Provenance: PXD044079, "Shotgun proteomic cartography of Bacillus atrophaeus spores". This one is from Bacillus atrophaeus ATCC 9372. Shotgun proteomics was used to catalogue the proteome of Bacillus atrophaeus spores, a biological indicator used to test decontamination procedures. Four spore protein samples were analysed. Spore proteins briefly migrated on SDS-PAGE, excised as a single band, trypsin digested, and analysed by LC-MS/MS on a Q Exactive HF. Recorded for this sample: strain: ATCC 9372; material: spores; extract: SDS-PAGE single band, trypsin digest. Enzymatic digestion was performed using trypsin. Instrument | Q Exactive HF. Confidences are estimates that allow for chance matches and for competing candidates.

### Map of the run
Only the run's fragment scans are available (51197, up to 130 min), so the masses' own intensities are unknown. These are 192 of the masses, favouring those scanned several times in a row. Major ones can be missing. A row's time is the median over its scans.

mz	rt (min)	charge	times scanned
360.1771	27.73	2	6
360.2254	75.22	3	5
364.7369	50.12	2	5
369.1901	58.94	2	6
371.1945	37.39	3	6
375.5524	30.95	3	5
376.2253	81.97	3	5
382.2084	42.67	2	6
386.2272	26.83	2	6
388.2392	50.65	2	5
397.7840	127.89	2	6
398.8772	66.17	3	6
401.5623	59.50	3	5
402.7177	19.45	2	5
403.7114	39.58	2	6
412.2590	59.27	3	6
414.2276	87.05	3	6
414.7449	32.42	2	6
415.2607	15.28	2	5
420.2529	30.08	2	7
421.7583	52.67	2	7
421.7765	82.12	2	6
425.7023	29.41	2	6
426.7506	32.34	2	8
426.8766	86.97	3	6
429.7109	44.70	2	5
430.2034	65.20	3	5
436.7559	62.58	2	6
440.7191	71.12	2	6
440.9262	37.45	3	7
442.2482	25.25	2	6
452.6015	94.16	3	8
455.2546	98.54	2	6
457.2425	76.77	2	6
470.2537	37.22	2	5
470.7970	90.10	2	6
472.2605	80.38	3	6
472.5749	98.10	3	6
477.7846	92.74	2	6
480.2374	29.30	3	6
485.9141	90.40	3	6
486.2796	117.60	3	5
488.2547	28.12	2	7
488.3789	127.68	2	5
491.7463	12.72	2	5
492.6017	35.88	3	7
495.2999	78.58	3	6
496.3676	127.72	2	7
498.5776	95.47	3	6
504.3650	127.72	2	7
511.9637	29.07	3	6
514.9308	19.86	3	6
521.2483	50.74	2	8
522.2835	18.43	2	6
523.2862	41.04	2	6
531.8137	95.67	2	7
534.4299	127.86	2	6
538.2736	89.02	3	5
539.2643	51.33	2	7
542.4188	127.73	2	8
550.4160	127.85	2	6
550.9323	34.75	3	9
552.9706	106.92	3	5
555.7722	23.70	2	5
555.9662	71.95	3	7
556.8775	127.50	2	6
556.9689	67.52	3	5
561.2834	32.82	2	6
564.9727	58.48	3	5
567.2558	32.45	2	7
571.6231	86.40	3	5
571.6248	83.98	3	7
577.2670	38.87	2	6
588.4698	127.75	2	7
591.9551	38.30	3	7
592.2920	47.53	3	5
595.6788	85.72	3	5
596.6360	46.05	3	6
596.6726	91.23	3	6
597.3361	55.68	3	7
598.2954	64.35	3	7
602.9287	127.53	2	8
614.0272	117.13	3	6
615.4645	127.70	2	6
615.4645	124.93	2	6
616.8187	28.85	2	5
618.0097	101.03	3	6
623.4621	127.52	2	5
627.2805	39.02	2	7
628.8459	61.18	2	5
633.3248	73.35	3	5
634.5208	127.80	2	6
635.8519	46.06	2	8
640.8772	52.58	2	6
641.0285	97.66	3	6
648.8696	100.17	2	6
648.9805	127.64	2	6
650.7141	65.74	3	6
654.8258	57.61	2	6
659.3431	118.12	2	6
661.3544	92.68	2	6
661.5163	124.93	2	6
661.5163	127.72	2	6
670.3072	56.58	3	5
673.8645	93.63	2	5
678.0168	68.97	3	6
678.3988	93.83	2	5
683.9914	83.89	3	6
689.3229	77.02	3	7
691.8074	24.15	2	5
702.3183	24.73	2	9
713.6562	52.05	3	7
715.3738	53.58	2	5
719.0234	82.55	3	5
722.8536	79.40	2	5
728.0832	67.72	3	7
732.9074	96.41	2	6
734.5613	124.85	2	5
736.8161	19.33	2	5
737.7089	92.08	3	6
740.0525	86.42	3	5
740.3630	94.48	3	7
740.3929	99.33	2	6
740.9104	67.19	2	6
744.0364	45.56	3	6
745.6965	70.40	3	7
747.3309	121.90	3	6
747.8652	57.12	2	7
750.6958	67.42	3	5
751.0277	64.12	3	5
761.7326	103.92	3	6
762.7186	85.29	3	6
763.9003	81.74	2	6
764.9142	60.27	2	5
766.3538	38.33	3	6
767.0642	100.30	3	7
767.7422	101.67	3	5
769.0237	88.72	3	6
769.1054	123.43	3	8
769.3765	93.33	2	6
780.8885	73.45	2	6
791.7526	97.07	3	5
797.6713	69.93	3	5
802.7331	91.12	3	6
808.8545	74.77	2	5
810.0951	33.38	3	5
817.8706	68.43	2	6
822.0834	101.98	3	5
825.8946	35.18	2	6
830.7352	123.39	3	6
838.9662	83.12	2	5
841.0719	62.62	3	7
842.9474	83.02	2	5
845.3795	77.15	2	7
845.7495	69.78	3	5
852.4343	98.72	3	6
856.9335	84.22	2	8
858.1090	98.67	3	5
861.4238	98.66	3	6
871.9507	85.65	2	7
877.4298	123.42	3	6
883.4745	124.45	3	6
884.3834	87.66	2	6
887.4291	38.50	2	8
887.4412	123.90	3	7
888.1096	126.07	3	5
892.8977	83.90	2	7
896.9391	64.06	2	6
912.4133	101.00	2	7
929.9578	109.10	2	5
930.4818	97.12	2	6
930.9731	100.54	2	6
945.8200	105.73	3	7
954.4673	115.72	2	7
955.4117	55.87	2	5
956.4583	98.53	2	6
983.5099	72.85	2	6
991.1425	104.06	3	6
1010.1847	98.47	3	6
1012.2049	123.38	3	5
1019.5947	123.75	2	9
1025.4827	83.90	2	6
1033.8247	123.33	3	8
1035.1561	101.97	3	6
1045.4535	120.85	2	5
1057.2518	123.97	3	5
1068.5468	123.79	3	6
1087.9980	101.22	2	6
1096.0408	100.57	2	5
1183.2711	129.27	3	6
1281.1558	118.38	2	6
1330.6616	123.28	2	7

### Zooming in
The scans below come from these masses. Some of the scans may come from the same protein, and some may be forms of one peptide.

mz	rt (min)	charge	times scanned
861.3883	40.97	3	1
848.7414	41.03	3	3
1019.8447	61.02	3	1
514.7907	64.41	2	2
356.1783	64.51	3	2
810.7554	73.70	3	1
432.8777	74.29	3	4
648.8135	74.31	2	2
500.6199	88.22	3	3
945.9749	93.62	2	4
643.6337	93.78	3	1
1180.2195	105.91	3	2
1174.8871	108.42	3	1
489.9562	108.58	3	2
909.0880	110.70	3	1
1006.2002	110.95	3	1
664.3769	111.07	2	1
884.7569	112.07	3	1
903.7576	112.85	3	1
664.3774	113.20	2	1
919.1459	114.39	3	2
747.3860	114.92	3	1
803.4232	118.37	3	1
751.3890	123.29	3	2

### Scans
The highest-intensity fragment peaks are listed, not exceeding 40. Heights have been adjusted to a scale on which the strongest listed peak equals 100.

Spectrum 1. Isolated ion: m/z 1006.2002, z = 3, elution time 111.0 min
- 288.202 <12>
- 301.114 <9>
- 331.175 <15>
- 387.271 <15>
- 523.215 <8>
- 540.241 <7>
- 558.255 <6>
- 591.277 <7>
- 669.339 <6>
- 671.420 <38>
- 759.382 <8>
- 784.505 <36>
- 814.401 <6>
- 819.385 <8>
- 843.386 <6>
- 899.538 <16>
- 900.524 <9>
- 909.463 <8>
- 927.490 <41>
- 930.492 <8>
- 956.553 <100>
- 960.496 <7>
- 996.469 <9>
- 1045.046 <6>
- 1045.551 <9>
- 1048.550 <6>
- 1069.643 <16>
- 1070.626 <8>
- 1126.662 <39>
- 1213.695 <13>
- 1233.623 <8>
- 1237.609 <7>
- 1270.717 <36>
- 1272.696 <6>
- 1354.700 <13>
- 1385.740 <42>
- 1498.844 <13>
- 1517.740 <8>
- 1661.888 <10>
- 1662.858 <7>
Call: GNEASVAGKIPSGSVYIDGSGIGDIGNIVLR isolated at M+1
Probability correct: 99%
Source protein: Ribonuclease J (rnj, A0ABM5LVU7)
Identified fragments:
ion	m/z
y2	288.202
b3	301.114
y3	387.271
b6-H2O	540.241
b6	558.255
internal PSGSVY	591.277
b15-NH3++	669.339
y6	671.420
b16++	759.382
y7	784.505
b9	814.401
y8	899.538
b10-H2O	909.463
b10	927.490
y9	956.553
y21++	1045.046
y21++ isotope	1045.551
y10	1069.643
y11	1126.662
y12	1213.695
b14-H2O	1237.609
y13	1270.717
b15	1354.700
y14	1385.740
y15	1498.844
b16	1517.740
y16	1661.888

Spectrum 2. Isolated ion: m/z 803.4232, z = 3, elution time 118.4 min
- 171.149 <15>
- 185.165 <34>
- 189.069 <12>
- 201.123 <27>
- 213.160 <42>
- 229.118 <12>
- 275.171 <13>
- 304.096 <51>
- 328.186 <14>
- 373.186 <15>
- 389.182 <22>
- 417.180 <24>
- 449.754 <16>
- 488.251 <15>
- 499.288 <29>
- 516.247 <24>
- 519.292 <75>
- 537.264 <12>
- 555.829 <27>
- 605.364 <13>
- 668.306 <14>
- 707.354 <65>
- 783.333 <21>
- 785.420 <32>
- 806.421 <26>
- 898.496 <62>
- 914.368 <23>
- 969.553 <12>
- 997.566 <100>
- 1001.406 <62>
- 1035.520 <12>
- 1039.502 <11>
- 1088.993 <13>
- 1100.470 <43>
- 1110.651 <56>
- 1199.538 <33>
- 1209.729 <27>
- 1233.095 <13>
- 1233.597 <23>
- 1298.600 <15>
Call: RILSEEGLVIVVVSMDMNEFK
Probability correct: 99%
Source protein: Ribonuclease J (rnj, A0ABM5LVU7)
Identified fragments:
ion	m/z
internal LV-CO	185.165
internal LS	201.123
internal LV	213.160
b8++	449.754
b9++	499.288
y4	537.264
b10++	555.829
b11++	605.364
y5	668.306
y6	783.333
b7	785.420
b8	898.496
y7	914.368
b9	997.566
y8	1001.406
y9	1100.470
b10	1110.651
y10	1199.538
b11	1209.729
y11	1298.600

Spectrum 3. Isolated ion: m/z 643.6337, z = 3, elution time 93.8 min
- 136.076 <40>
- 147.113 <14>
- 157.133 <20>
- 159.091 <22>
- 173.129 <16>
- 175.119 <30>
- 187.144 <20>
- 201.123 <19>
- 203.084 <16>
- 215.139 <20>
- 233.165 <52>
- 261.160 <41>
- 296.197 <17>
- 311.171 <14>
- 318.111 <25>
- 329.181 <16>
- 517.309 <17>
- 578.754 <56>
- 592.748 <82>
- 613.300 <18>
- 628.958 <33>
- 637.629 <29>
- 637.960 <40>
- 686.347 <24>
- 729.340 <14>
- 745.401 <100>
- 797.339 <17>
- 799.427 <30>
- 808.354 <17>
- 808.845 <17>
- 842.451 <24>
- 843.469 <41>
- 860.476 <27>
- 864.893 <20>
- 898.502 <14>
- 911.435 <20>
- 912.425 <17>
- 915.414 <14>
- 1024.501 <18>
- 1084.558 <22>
Call: VTILC(+57.02)TGSQGEPMAALSR and a calcium ion in place of two protons (+37.947 Da), position not fixed by the fragments
Probability correct: 40%
Also possible: something else, 60%
Source protein: Ribonuclease J (rnj, A0ABM5LVU7), if the peptide is right
Identified fragments:
ion	m/z
a2	173.129
y1	175.119
b2	201.123
b3-H2O	296.197
y5	517.309
y11++	592.748
precursor-H2O+++	637.629
precursor-NH3+++	637.960
b7	745.401
y15++	808.354
y16++	864.893
y17++	915.414

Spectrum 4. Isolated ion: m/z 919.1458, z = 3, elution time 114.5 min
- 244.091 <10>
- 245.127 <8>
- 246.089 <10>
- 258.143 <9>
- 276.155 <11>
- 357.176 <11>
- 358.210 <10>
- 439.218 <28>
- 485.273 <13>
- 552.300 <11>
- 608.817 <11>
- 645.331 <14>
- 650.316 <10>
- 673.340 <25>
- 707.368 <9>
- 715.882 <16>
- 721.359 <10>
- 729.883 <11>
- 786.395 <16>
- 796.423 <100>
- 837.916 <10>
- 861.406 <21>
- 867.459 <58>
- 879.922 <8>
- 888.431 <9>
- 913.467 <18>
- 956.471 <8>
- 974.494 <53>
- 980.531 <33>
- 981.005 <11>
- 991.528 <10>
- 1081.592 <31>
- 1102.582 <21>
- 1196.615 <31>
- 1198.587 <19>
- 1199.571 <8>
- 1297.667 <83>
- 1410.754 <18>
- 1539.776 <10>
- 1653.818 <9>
Call: KTTQWSEIKNEITDTLAPFLYEK
Probability correct: 99%
Source protein: Ribonuclease J (rnj, A0ABM5LVU7)
Identified fragments:
ion	m/z
internal NE	244.091
internal PF	245.127
y2-H2O	258.143
y2	276.155
internal NEI	357.176
internal PFL	358.210
y3	439.218
internal EIKN	485.273
y4	552.300
b10++	608.817
b5	645.331
internal PFLYE	650.316
b11++	673.340
b12-NH3++	721.359
b12++	729.883
y6	796.423
b14++	837.916
b7	861.406
y7	867.459
b15-NH3++	879.922
b15++	888.431
precursor-NH3+++	913.467
b8-H2O	956.471
b8	974.494
y8	980.531
y9	1081.592
b9	1102.582
y10	1196.615
y11	1297.667
y12	1410.754
y13	1539.776
y14	1653.818

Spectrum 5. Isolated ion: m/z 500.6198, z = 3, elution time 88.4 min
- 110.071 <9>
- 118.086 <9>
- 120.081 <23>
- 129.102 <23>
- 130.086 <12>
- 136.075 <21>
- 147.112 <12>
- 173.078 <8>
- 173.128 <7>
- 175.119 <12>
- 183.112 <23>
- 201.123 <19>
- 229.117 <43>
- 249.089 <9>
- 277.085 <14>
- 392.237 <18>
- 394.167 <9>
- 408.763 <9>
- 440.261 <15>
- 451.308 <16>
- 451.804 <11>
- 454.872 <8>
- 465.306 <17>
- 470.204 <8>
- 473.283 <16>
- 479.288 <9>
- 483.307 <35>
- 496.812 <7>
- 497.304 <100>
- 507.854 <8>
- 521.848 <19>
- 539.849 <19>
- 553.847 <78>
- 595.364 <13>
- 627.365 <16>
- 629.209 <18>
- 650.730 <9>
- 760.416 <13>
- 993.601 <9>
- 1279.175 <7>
Call: RRPM(+15.99)ILPIIM(+15.99)EV
Probability correct: 90%
Source protein: Ribonuclease J (rnj, A0ABM5LVU7)
Identified fragments:
ion	m/z
y1	118.086
y2-H2O	229.117
b6++	392.237
y3	394.167
precursor-CH4SO+++	479.288
b8++	497.304
b9++	553.847
b10++	627.365
b8	993.601

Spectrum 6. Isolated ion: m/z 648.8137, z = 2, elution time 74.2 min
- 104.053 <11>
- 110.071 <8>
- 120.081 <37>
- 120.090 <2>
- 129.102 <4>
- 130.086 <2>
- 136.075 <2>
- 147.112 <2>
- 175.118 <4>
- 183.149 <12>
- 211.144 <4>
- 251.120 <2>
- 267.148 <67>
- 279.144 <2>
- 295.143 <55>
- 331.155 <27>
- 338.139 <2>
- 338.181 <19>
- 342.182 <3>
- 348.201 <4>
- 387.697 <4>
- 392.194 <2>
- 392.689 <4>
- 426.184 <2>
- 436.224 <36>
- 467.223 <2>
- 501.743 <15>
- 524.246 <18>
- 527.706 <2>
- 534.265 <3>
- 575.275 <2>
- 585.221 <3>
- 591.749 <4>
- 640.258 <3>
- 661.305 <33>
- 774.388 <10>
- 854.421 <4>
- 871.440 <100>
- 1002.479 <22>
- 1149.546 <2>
Call: FFMPIHGEYR
Probability correct: 99%
Source protein: Ribonuclease J (rnj, A0ABM5LVU7)
Identified fragments:
ion	m/z
imm M	104.053
imm H	110.071
imm F	120.081
imm Y	136.075
y1	175.118
internal PI-CO	183.149
internal PI	211.144
a2	267.148
b2	295.143
y5++	331.155
y2	338.181
internal MPI	342.182
internal PIH	348.201
y6++	387.697
b3	426.184
y7++	436.224
y3	467.223
y8++	501.743
y4	524.246
internal PIHGE	534.265
y9++	575.275
y5	661.305
y6	774.388
y7-NH3	854.421
y7	871.440
y8	1002.479
y9	1149.546

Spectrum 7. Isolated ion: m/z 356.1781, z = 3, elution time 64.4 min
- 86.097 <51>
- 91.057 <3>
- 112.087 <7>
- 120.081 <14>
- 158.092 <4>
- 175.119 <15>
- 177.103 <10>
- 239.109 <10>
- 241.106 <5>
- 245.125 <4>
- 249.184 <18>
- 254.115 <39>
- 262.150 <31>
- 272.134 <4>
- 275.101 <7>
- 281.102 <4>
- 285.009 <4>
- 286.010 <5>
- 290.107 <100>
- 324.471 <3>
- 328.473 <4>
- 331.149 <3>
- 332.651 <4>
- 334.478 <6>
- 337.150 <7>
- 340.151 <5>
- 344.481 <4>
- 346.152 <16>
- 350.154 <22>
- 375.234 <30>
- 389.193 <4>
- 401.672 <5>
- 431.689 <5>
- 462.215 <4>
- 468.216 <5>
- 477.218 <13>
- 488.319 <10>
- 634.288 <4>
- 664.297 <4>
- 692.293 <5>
Call: ISAGPDLISR with a calcium ion in place of two protons (+37.947 Da); the site is not settled
Probability correct: 90%
Source protein: Ribonuclease J (rnj, A0ABM5LVU7)
Identified fragments:
ion	m/z
imm L/I	86.097
imm R-NH3	112.087
y1-NH3	158.092
y1	175.119
y2-NH3	245.125
y2	262.150
y3	375.234
y9-H2O++	468.216
y9++	477.218
y4	488.319
a7	664.297
b7	692.293

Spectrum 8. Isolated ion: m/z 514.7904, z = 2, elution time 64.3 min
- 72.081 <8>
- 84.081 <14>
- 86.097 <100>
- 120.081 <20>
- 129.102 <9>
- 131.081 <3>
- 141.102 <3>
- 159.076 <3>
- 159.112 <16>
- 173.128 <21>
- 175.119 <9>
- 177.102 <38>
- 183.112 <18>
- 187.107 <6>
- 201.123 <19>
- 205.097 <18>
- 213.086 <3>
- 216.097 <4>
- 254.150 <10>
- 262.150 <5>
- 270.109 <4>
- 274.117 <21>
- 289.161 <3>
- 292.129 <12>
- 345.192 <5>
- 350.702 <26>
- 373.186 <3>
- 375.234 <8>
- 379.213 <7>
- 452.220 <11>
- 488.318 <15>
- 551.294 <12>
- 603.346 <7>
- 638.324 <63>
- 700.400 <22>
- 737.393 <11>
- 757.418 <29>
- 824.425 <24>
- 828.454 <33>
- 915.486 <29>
Compared with scan 7, this peptide measures about 37.95 Da lighter. Shared peaks include scan 7's y1, y2, y3 and y4.
Call: ISAGPDLISR
Probability correct: 99%
Source protein: Ribonuclease J (rnj, A0ABM5LVU7)
Identified fragments:
ion	m/z
imm L/I	86.097
internal SA-CO	131.081
internal SA	159.076
a2	173.128
y1	175.119
b2-H2O	183.112
b2	201.123
internal PD	213.086
internal SAG	216.097
b3-H2O	254.150
y2	262.150
internal GPD	270.109
y6++	350.702
y3	375.234
y7++	379.213
y4	488.318
y5	603.346
y6	700.400
y7	757.418
y8	828.454
y9	915.486

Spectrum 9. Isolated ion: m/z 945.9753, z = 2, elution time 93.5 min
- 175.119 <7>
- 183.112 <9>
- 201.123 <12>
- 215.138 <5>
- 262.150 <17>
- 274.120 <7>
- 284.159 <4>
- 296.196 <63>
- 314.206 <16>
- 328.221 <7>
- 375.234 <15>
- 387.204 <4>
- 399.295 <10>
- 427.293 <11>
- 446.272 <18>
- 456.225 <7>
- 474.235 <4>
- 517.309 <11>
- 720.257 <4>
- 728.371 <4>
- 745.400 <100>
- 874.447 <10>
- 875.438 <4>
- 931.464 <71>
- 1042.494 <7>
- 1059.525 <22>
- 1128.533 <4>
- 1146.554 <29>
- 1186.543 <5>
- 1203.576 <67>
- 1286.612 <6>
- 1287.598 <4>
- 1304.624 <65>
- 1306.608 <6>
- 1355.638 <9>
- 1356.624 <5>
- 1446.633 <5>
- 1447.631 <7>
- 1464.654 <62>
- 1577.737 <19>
Call: VTILC(+57.02)TGSQGEPMAALSR
Probability correct: 99%
Source protein: Ribonuclease J (rnj, A0ABM5LVU7)
Identified fragments:
ion	m/z
y1	175.119
b2-H2O	183.112
b2	201.123
internal TI	215.138
y2	262.150
internal LC(+57.02)	274.120
b3-H2O	296.196
b3	314.206
internal TIL	328.221
y3	375.234
internal ILC(+57.02)	387.204
a4	399.295
b4	427.293
y4	446.272
y5	517.309
y7-NH3	728.371
y8	874.447
y9	931.464
y10-NH3	1042.494
y10	1059.525
b11-H2O	1128.533
b11	1146.554
y12-NH3	1186.543
y12	1203.576
y13-H2O	1286.612
y13-NH3	1287.598
y13	1304.624
b13-H2O	1356.624
y14-H2O	1446.633
y14-NH3	1447.631
y14	1464.654
y15	1577.737

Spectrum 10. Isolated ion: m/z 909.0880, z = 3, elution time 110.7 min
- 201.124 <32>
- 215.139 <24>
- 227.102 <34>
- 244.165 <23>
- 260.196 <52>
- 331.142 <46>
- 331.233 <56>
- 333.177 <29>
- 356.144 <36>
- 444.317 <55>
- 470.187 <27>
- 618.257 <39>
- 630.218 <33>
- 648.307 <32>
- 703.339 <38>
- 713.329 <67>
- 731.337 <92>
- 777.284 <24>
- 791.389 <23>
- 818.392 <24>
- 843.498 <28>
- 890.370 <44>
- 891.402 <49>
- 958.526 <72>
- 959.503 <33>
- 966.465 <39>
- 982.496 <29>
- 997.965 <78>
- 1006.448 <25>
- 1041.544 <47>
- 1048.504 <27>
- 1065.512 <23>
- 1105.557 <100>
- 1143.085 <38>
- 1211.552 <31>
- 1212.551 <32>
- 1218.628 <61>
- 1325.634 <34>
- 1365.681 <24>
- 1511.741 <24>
Call: LATDC(+57.02)GIPEENC(+57.02)FIM(+15.99)DNGEVLALK
Probability correct: 90%
Source protein: Ribonuclease J (rnj, A0ABM5LVU7)
Identified fragments:
ion	m/z
internal PE	227.102
y2	260.196
internal C(+57.02)GI	331.142
y3	331.233
internal PEE	356.144
y4	444.317
internal PEEN	470.187
b6	618.257
internal PEENC(+57.02)	630.218
a7	703.339
b7-H2O	713.329
b7	731.337
internal PEENC(+57.02)F	777.284
y8	843.498
y9	958.526
y17++	997.965
y10	1105.557
y21-H2O++	1211.552
y11	1218.628

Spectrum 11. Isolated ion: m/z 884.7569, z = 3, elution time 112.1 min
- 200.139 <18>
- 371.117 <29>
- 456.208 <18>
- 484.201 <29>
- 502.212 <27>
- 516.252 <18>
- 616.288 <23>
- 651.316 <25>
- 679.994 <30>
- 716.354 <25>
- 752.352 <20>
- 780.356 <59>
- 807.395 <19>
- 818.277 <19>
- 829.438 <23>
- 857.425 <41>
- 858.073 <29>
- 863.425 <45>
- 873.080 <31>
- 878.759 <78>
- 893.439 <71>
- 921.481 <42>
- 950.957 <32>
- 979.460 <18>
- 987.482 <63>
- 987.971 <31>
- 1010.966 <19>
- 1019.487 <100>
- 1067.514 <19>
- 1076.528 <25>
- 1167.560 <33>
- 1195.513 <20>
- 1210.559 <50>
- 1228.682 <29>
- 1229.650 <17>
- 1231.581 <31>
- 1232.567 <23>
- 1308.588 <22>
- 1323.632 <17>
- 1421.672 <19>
Call: ESGDLIHDAQELISNHLETVM(+15.99)ER
Probability correct: 90%
Source protein: Ribonuclease J (rnj, A0ABM5LVU7)
Identified fragments:
ion	m/z
b4-H2O	371.117
b5-H2O	484.201
b5	502.212
y10++	616.288
y5	651.316
y6-CH4SO	716.354
b7	752.352
y6	780.356
y7-CH4SO	829.438
precursor-CH4SO+++	863.425
precursor-H2O+++	878.759
y7	893.439
y16++	950.957
y17-CH4SO++	987.482
y17-NH3++	1010.966
y17++	1019.487
y18-NH3++	1067.514
b11	1195.513
y10	1231.581
b12	1308.588
b13	1421.672

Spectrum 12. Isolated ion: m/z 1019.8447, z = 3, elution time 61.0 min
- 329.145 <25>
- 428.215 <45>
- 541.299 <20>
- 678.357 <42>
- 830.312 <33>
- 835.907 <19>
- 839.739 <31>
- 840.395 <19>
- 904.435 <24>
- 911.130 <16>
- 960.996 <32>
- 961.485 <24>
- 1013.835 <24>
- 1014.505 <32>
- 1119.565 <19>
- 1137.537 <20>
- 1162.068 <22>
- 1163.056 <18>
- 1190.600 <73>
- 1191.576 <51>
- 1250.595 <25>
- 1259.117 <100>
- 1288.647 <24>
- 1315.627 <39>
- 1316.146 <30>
Call: AGAEVIHGSLSDIHTSGHGGQEEQKLMLR
Probability correct: 90%
Source protein: Ribonuclease J (rnj, A0ABM5LVU7)
Identified fragments:
ion	m/z
b4	329.145
b5	428.215
b6	541.299
b7	678.357
y15++	835.907
y16++	904.435
y17++	960.996
precursor-H2O+++	1013.835
b12-H2O	1119.565
b12	1137.537
y21++	1162.068
y22++	1190.600
y23-NH3++	1250.595
y23++	1259.117
y11	1288.647

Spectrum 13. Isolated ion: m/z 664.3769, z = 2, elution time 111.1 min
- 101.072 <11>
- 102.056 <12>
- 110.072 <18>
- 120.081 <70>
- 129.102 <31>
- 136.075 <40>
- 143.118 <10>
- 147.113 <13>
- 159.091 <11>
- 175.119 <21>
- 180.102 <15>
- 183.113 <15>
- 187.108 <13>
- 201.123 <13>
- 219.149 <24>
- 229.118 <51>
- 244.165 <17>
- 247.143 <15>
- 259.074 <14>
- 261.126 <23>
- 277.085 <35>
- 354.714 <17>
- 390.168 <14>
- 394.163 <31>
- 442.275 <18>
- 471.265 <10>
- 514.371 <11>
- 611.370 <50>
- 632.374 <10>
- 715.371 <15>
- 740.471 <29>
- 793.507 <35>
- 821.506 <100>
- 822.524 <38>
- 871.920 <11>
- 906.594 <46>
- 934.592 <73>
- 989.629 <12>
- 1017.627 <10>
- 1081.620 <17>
Call: RPMILPIIM(+15.99)EV
Probability correct: 99%
Source protein: Ribonuclease J (rnj, A0ABM5LVU7)
Identified fragments:
ion	m/z
imm E	102.056
y2-H2O	229.118
b6++	354.714
internal IM(+15.99)E	390.168
y3	394.163
internal PIIM(+15.99)	471.265
b5	611.370
precursor-CH4SO++	632.374
a7	793.507
b7	821.506
a8	906.594
b8	934.592
b9-CH4SO	1017.627
b9	1081.620

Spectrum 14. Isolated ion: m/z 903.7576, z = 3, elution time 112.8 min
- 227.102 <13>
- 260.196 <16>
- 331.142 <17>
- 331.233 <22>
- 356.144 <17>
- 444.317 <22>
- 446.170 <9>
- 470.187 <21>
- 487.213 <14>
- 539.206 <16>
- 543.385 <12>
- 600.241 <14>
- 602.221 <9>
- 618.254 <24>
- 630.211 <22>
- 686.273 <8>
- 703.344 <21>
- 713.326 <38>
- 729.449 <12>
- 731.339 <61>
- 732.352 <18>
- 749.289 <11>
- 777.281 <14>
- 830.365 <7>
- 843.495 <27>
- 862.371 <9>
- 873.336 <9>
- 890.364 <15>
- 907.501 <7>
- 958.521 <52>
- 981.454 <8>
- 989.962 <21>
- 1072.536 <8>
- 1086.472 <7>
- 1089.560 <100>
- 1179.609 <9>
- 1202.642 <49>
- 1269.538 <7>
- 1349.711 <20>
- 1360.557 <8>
Compared with scan 10, this peptide measures about 15.99 Da lighter. The peaks in common include scan 10's b6, b7, y2, y3, y4, y8 and y9. Shifted by that mass, divided by the ion's charge: scan 10's y10 to 1089.560, y11 to 1202.642, y17++ to 989.962.
Call: LATDC(+57.02)GIPEENC(+57.02)FIMDNGEVLALK
Probability correct: 99%
Source protein: Ribonuclease J (rnj, A0ABM5LVU7)
Identified fragments:
ion	m/z
internal PE	227.102
y2	260.196
internal C(+57.02)GI	331.142
y3	331.233
internal PEE	356.144
y4	444.317
internal DC(+57.02)GI	446.170
internal PEEN	470.187
y5	543.385
b6-H2O	600.241
b6	618.254
a7	703.344
b7-H2O	713.326
y7	729.449
b7	731.339
internal PEENC(+57.02)F	777.281
y8	843.495
y9	958.521
y17-NH3++	981.454
y17++	989.962
y10-NH3	1072.536
b10	1086.472
y10	1089.560
y11	1202.642
y12	1349.711
b12	1360.557

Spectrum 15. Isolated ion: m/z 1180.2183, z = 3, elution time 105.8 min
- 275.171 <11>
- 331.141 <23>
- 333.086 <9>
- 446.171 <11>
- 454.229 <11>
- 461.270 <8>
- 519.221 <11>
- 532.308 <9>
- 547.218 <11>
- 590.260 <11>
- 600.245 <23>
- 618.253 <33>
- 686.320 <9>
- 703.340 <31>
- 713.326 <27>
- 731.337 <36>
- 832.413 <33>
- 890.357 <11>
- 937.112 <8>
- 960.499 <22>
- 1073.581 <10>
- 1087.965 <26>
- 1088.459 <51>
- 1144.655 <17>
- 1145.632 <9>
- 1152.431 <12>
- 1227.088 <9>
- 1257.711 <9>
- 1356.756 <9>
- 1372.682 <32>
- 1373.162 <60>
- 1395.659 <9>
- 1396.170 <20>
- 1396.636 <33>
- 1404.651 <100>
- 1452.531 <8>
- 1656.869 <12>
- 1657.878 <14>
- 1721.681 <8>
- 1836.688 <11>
Compared with scan 10, the neutral mass is about 813.39 Da heavier. Recurring here: scan 10's b6 and b7. Moved by the same mass, divided by the ion's charge: scan 10's y4 to 1257.711 (y13 here), y17++ to 1404.651 (y26++ here).
Call: LATDC(+57.02)GIPEENC(+57.02)FIM(+15.99)DNGEVLALKGNEASVAGK
Probability correct: 90%
Source protein: Ribonuclease J (rnj, A0ABM5LVU7)
Identified fragments:
ion	m/z
y3	275.171
internal C(+57.02)GI	331.141
internal DC(+57.02)G	333.086
internal DC(+57.02)GI	446.171
y5	461.270
y6	532.308
a6	590.260
b6-H2O	600.245
b6	618.253
a7	703.340
b7-H2O	713.326
b7	731.337
y9	832.413
y10	960.499
y23++	1227.088
y13	1257.711
y26-H2O++	1395.659
y26-H2O++ isotope	1396.170
y26++	1404.651

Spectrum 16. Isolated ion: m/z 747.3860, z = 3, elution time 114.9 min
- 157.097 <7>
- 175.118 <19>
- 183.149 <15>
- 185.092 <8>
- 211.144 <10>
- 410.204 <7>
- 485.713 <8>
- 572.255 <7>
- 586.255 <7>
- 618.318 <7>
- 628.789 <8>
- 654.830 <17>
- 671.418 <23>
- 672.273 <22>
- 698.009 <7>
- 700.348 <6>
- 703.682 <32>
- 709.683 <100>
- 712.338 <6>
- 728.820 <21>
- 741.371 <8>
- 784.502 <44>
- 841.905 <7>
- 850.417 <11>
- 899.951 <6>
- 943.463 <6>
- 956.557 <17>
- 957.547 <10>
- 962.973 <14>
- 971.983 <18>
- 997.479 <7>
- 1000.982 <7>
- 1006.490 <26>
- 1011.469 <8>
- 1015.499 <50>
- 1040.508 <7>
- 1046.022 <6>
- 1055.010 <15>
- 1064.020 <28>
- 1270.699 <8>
Call: IPSGSVYIDGSGIGDIGNIVLR with a potassium ion in place of a proton (+37.956 Da) (unlocalised)
Probability correct: 90%
Source protein: Ribonuclease J (rnj, A0ABM5LVU7)
Identified fragments:
ion	m/z
internal PS-CO	157.097
y1	175.118
a2	183.149
internal PS	185.092
b2	211.144
y6	671.418
y21+++	709.683
y14++	712.338
precursor-H2O+++	741.371
y7	784.502
y16-NH3++	841.905
y16++	850.417
y17++	899.951
y18++	943.463
y9	956.557
y19-H2O++	962.973
y19++	971.983
y20-H2O++	1006.490
y20++	1015.499
y21-H2O++	1055.010
y21++	1064.020
y13	1270.699

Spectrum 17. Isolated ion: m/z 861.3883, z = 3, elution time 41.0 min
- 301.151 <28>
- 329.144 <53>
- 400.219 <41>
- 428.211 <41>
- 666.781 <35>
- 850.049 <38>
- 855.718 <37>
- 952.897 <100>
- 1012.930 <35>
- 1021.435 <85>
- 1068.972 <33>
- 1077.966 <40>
Call: AGAEVIHGSLSDIHTSGHGGQEEQK and a calcium ion in place of two protons (+37.947 Da), position not fixed by the fragments
Probability correct: 40%
Also possible: something else, 60%
Source protein: Ribonuclease J (rnj, A0ABM5LVU7), if the peptide is right
Identified fragments:
ion	m/z
b4	329.144
a5	400.219
b5	428.211
precursor-NH3+++	855.718
y18++	952.897
y19-NH3++	1012.930
y19++	1021.435
y20-H2O++	1068.972
y20++	1077.966

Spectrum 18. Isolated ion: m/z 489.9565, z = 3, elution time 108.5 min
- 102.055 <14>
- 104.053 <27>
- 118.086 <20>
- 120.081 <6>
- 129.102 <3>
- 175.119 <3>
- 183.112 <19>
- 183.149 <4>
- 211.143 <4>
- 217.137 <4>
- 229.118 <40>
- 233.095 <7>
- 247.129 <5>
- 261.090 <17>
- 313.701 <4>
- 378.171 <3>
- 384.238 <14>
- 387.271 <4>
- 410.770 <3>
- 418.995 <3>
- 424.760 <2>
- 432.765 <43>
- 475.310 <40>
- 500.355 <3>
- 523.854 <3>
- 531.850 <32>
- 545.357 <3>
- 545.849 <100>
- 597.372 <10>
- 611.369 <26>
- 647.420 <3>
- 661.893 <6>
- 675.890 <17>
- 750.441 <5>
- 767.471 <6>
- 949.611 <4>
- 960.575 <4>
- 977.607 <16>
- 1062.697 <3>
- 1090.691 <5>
Call: RRPMILPIIMEV
Probability correct: 99%
Source protein: Ribonuclease J (rnj, A0ABM5LVU7)
Identified fragments:
ion	m/z
imm E	102.055
imm M	104.053
y1	118.086
internal LP-CO	183.149
internal LP	211.143
y2-H2O	229.118
internal ME-CO	233.095
y2	247.129
internal ME	261.090
y3	378.171
b6++	384.238
b7++	432.765
b9++	545.849
b10++	611.369
b11++	675.890
b6-NH3	750.441
b6	767.471
a8	949.611
b8-NH3	960.575
b8	977.607
a9	1062.697
b9	1090.691

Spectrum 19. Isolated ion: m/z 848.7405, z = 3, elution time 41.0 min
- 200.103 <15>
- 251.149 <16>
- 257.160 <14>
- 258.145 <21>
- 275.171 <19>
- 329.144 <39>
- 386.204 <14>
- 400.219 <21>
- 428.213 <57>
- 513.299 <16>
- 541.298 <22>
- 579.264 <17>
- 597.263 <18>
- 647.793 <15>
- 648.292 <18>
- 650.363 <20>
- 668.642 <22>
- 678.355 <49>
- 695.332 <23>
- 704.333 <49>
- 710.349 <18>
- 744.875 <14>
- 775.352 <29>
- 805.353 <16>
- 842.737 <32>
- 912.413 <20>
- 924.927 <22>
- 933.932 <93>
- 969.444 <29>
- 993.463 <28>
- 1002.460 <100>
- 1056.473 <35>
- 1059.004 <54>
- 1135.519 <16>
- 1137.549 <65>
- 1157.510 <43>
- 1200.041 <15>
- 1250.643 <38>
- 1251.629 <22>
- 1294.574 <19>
Relative to scan 12, the neutral mass is about 513.31 Da lighter. Shared peaks include that scan's b4, b5, b6, b7 and b12. Shifted by that mass, divided by the ion's charge: that scan's y11 to 775.352 (y7 here), y15++ to 579.264 (y11++ here), y16++ to 647.793 (y12++ here), y17++ to 704.333 (y13++ here), y22++ to 933.932 (y18++ here).
Call: AGAEVIHGSLSDIHTSGHGGQEEQK
Probability correct: 99%
Source protein: Ribonuclease J (rnj, A0ABM5LVU7)
Identified fragments:
ion	m/z
b3	200.103
internal IH	251.149
y2-H2O	257.160
y2-NH3	258.145
y2	275.171
b4	329.144
y3-H2O	386.204
a5	400.219
b5	428.213
a6	513.299
b6	541.298
y11++	579.264
y12++	647.793
y12++ isotope	648.292
a7	650.363
b7	678.355
y13-H2O++	695.332
y13++	704.333
b15++	744.875
y7	775.352
y15++	805.353
precursor-H2O+++	842.737
y8	912.413
y18-H2O++	924.927
y18++	933.932
y9	969.444
y19-H2O++	993.463
y19++	1002.460
y10	1056.473
y20++	1059.004
b23++	1135.519
b12	1137.549
y11	1157.510
b13	1250.643
y12	1294.574

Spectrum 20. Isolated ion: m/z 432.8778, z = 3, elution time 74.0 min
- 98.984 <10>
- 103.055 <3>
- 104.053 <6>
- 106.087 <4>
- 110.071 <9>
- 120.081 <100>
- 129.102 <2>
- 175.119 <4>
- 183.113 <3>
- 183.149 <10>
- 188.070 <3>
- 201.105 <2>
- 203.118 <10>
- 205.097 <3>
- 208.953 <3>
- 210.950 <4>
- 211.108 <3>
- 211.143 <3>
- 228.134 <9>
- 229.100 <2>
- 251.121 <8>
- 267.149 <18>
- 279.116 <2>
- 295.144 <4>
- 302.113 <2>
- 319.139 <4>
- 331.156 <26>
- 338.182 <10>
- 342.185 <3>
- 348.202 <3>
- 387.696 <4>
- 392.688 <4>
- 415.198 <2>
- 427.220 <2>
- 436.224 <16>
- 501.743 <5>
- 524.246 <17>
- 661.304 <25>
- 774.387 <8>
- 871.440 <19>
Same neutral mass as scan 6, at another charge and at about the same time. Shared peaks include that scan's y4, y5, y5++, y6, y6++, y7, y7++ and y8++.
Call: FFMPIHGEYR
Probability correct: 99%
Source protein: Ribonuclease J (rnj, A0ABM5LVU7)
Identified fragments:
ion	m/z
imm M	104.053
imm H	110.071
imm F	120.081
y1	175.119
internal PI-CO	183.149
internal MP-CO	201.105
internal PI	211.143
internal MP	229.100
internal FM-CO	251.121
a2	267.149
internal FM	279.116
b2	295.144
y5++	331.156
y2	338.182
internal MPI	342.185
internal PIH	348.202
y6++	387.696
y7-H2O++	427.220
y7++	436.224
y8++	501.743
y4	524.246
y5	661.304
y6	774.387
y7	871.440

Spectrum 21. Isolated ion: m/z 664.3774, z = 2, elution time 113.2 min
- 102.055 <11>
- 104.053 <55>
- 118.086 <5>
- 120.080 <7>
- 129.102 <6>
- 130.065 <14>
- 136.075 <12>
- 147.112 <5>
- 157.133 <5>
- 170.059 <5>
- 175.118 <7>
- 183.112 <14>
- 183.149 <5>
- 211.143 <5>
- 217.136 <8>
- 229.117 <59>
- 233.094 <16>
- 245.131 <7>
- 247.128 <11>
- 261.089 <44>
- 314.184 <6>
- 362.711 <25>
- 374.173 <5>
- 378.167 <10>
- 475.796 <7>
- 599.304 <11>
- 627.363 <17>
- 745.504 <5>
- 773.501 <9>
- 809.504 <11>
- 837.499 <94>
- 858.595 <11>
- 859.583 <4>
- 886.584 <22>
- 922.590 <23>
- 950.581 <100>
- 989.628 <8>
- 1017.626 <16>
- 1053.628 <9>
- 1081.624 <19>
Relative to scan 18, this peptide measures about 140.11 Da lighter. Shared peaks include scan 18's y1, y2 and y3. Shifted by that mass, divided by the ion's charge: scan 18's b6 to 627.363 (b5 here), b6++ to 314.184 (b5++ here), b7++ to 362.711 (b6++ here), b8 to 837.499 (b7 here), b9 to 950.581 (b8 here).
Call: RPM(+15.99)ILPIIMEV
Probability correct: 99%
Source protein: Ribonuclease J (rnj, A0ABM5LVU7)
Identified fragments:
ion	m/z
imm E	102.055
imm M	104.053
y1	118.086
internal LP-CO	183.149
internal LP	211.143
internal IM-CO	217.136
y2-H2O	229.117
internal ME-CO	233.094
internal IM	245.131
y2	247.128
internal ME	261.089
b5++	314.184
b6++	362.711
internal IME	374.173
y3	378.167
b8++	475.796
b5	627.363
b7-CH4SO	773.501
a7	809.504
b7	837.499
b8-CH4SO	886.584
a8	922.590
b8	950.581
b9-CH4SO	1017.626
a9	1053.628
b9	1081.624

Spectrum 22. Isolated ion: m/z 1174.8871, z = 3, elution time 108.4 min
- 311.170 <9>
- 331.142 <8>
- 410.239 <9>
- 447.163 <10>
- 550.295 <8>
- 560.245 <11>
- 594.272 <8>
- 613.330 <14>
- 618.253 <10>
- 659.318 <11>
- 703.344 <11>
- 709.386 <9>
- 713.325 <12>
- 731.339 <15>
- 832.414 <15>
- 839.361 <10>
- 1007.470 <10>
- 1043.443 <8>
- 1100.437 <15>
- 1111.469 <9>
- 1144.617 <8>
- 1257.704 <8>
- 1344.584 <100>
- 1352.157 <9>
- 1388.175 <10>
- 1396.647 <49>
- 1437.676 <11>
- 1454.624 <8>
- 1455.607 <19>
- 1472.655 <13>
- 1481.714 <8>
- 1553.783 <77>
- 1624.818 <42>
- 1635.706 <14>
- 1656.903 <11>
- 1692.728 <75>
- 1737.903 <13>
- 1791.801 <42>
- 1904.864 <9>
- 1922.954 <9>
Relative to scan 15, this peptide measures about 15.99 Da lighter. The peaks in common include scan 15's b6, b7, y9 and y13. Shifted by that mass, divided by the ion's charge: that scan's y26++ to 1396.647.
Call: LATDC(+57.02)GIPEENC(+57.02)FIMDNGEVLALKGNEASVAGK
Probability correct: 60%
Also possible: something else, 40%
Source protein: Ribonuclease J (rnj, A0ABM5LVU7), if the peptide is right
Identified fragments:
ion	m/z
b6	618.253
a7	703.344
b7-H2O	713.325
b7	731.339
y9	832.414
y12	1144.617
y13	1257.704
y26-NH3++	1388.175
y26++	1396.647
y28++	1481.714
y17	1656.903

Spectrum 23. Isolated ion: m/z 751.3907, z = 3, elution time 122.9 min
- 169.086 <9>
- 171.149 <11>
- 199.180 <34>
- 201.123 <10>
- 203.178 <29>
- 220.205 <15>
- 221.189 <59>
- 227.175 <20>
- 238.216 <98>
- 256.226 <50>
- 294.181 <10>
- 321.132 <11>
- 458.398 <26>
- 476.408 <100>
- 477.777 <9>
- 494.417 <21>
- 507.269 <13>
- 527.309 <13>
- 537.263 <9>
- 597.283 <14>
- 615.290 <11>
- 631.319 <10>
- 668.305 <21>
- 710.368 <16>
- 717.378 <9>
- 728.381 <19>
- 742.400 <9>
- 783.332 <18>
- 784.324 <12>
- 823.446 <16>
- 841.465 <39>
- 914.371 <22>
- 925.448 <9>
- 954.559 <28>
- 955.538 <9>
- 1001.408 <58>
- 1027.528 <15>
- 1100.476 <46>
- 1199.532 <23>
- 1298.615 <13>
Compared with scan 2, this peptide measures about 156.10 Da lighter. The peaks in common include that scan's y4, y5, y6, y7, y8, y9, y10 and y11. Moved by the same mass: scan 2's b8 to 742.400 (b7 here), b9 to 841.465 (b8 here), b10 to 954.559 (b9 here).
Call: ILSEEGLVIVVVSMDMNEFK
Probability correct: 99%
Source protein: Ribonuclease J (rnj, A0ABM5LVU7)
Identified fragments:
ion	m/z
a2	199.180
b2	227.175
y2	294.181
y4	537.263
y5	668.305
b7	742.400
y6	783.332
b8-H2O	823.446
b8	841.465
y7	914.371
b9	954.559
y8	1001.408
y9	1100.476
y10	1199.532
y11	1298.615

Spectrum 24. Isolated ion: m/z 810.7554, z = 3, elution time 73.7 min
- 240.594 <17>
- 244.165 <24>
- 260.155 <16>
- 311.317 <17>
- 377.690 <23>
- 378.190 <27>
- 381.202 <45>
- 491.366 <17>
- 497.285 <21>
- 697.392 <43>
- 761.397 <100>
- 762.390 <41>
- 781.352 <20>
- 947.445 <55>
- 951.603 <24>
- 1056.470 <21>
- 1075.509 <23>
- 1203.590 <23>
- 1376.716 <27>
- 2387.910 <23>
Call: IPANKVTILC(+57.02)TGSQGEPM(+15.99)AALSR
Probability correct: 60%
Also possible: something else, 40%
Source protein: Ribonuclease J (rnj, A0ABM5LVU7), if the peptide is right
Identified fragments:
ion	m/z
y7++	381.202
y7	761.397
b15-NH3++	762.390
y9	947.445
y10	1075.509

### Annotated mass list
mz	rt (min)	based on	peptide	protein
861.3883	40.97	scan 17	AGAEVIHGSLSDIHTSGHGGQEEQK with a calcium ion in place of two protons (+37.947 Da) (unlocalised) (only a guess)	rnj, if the peptide is right
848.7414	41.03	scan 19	AGAEVIHGSLSDIHTSGHGGQEEQK	rnj
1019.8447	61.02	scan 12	AGAEVIHGSLSDIHTSGHGGQEEQKLMLR	rnj
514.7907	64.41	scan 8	ISAGPDLISR	rnj
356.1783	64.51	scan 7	ISAGPDLISR + a calcium ion in place of two protons (+37.947 Da) (site open)	rnj
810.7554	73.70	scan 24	IPANKVTILC(+57.02)TGSQGEPM(+15.99)AALSR (uncertain)	rnj, if the peptide is right
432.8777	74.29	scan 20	FFMPIHGEYR	rnj
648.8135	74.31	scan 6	FFMPIHGEYR	rnj
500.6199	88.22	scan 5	RRPM(+15.99)ILPIIM(+15.99)EV	rnj
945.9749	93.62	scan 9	VTILC(+57.02)TGSQGEPMAALSR	rnj
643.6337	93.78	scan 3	VTILC(+57.02)TGSQGEPMAALSR with a calcium ion in place of two protons (+37.947 Da); the site is not settled (only a guess)	rnj, if the peptide is right
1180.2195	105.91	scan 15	LATDC(+57.02)GIPEENC(+57.02)FIM(+15.99)DNGEVLALKGNEASVAGK	rnj
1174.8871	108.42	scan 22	LATDC(+57.02)GIPEENC(+57.02)FIMDNGEVLALKGNEASVAGK (uncertain)	rnj, if the peptide is right
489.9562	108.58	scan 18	RRPMILPIIMEV	rnj
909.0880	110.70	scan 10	LATDC(+57.02)GIPEENC(+57.02)FIM(+15.99)DNGEVLALK	rnj
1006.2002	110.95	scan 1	GNEASVAGKIPSGSVYIDGSGIGDIGNIVLR isolated at M+1	rnj
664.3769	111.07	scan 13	RPMILPIIM(+15.99)EV	rnj
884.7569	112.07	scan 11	ESGDLIHDAQELISNHLETVM(+15.99)ER	rnj
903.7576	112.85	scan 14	LATDC(+57.02)GIPEENC(+57.02)FIMDNGEVLALK	rnj
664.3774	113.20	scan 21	RPM(+15.99)ILPIIMEV	rnj
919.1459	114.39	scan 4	KTTQWSEIKNEITDTLAPFLYEK	rnj
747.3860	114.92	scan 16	IPSGSVYIDGSGIGDIGNIVLR with a potassium ion in place of a proton (+37.956 Da) (unlocalised)	rnj
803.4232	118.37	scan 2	RILSEEGLVIVVVSMDMNEFK	rnj
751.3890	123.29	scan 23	ILSEEGLVIVVVSMDMNEFK	rnj

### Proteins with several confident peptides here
- Scans 1, 2, 4, 5, 6, 7, 8, 9, 10, 11, 12, 13, 14, 15, 16, 18, 19, 20, 21 and 23: 15 peptides of Ribonuclease J (rnj, A0ABM5LVU7). These scans cover residues 293-310, 351-379, 385-394, 402-456, 459-489, 496-541 and 544-555 of its 555 residues. Scans 3, 17, 22 and 24 may belong here too.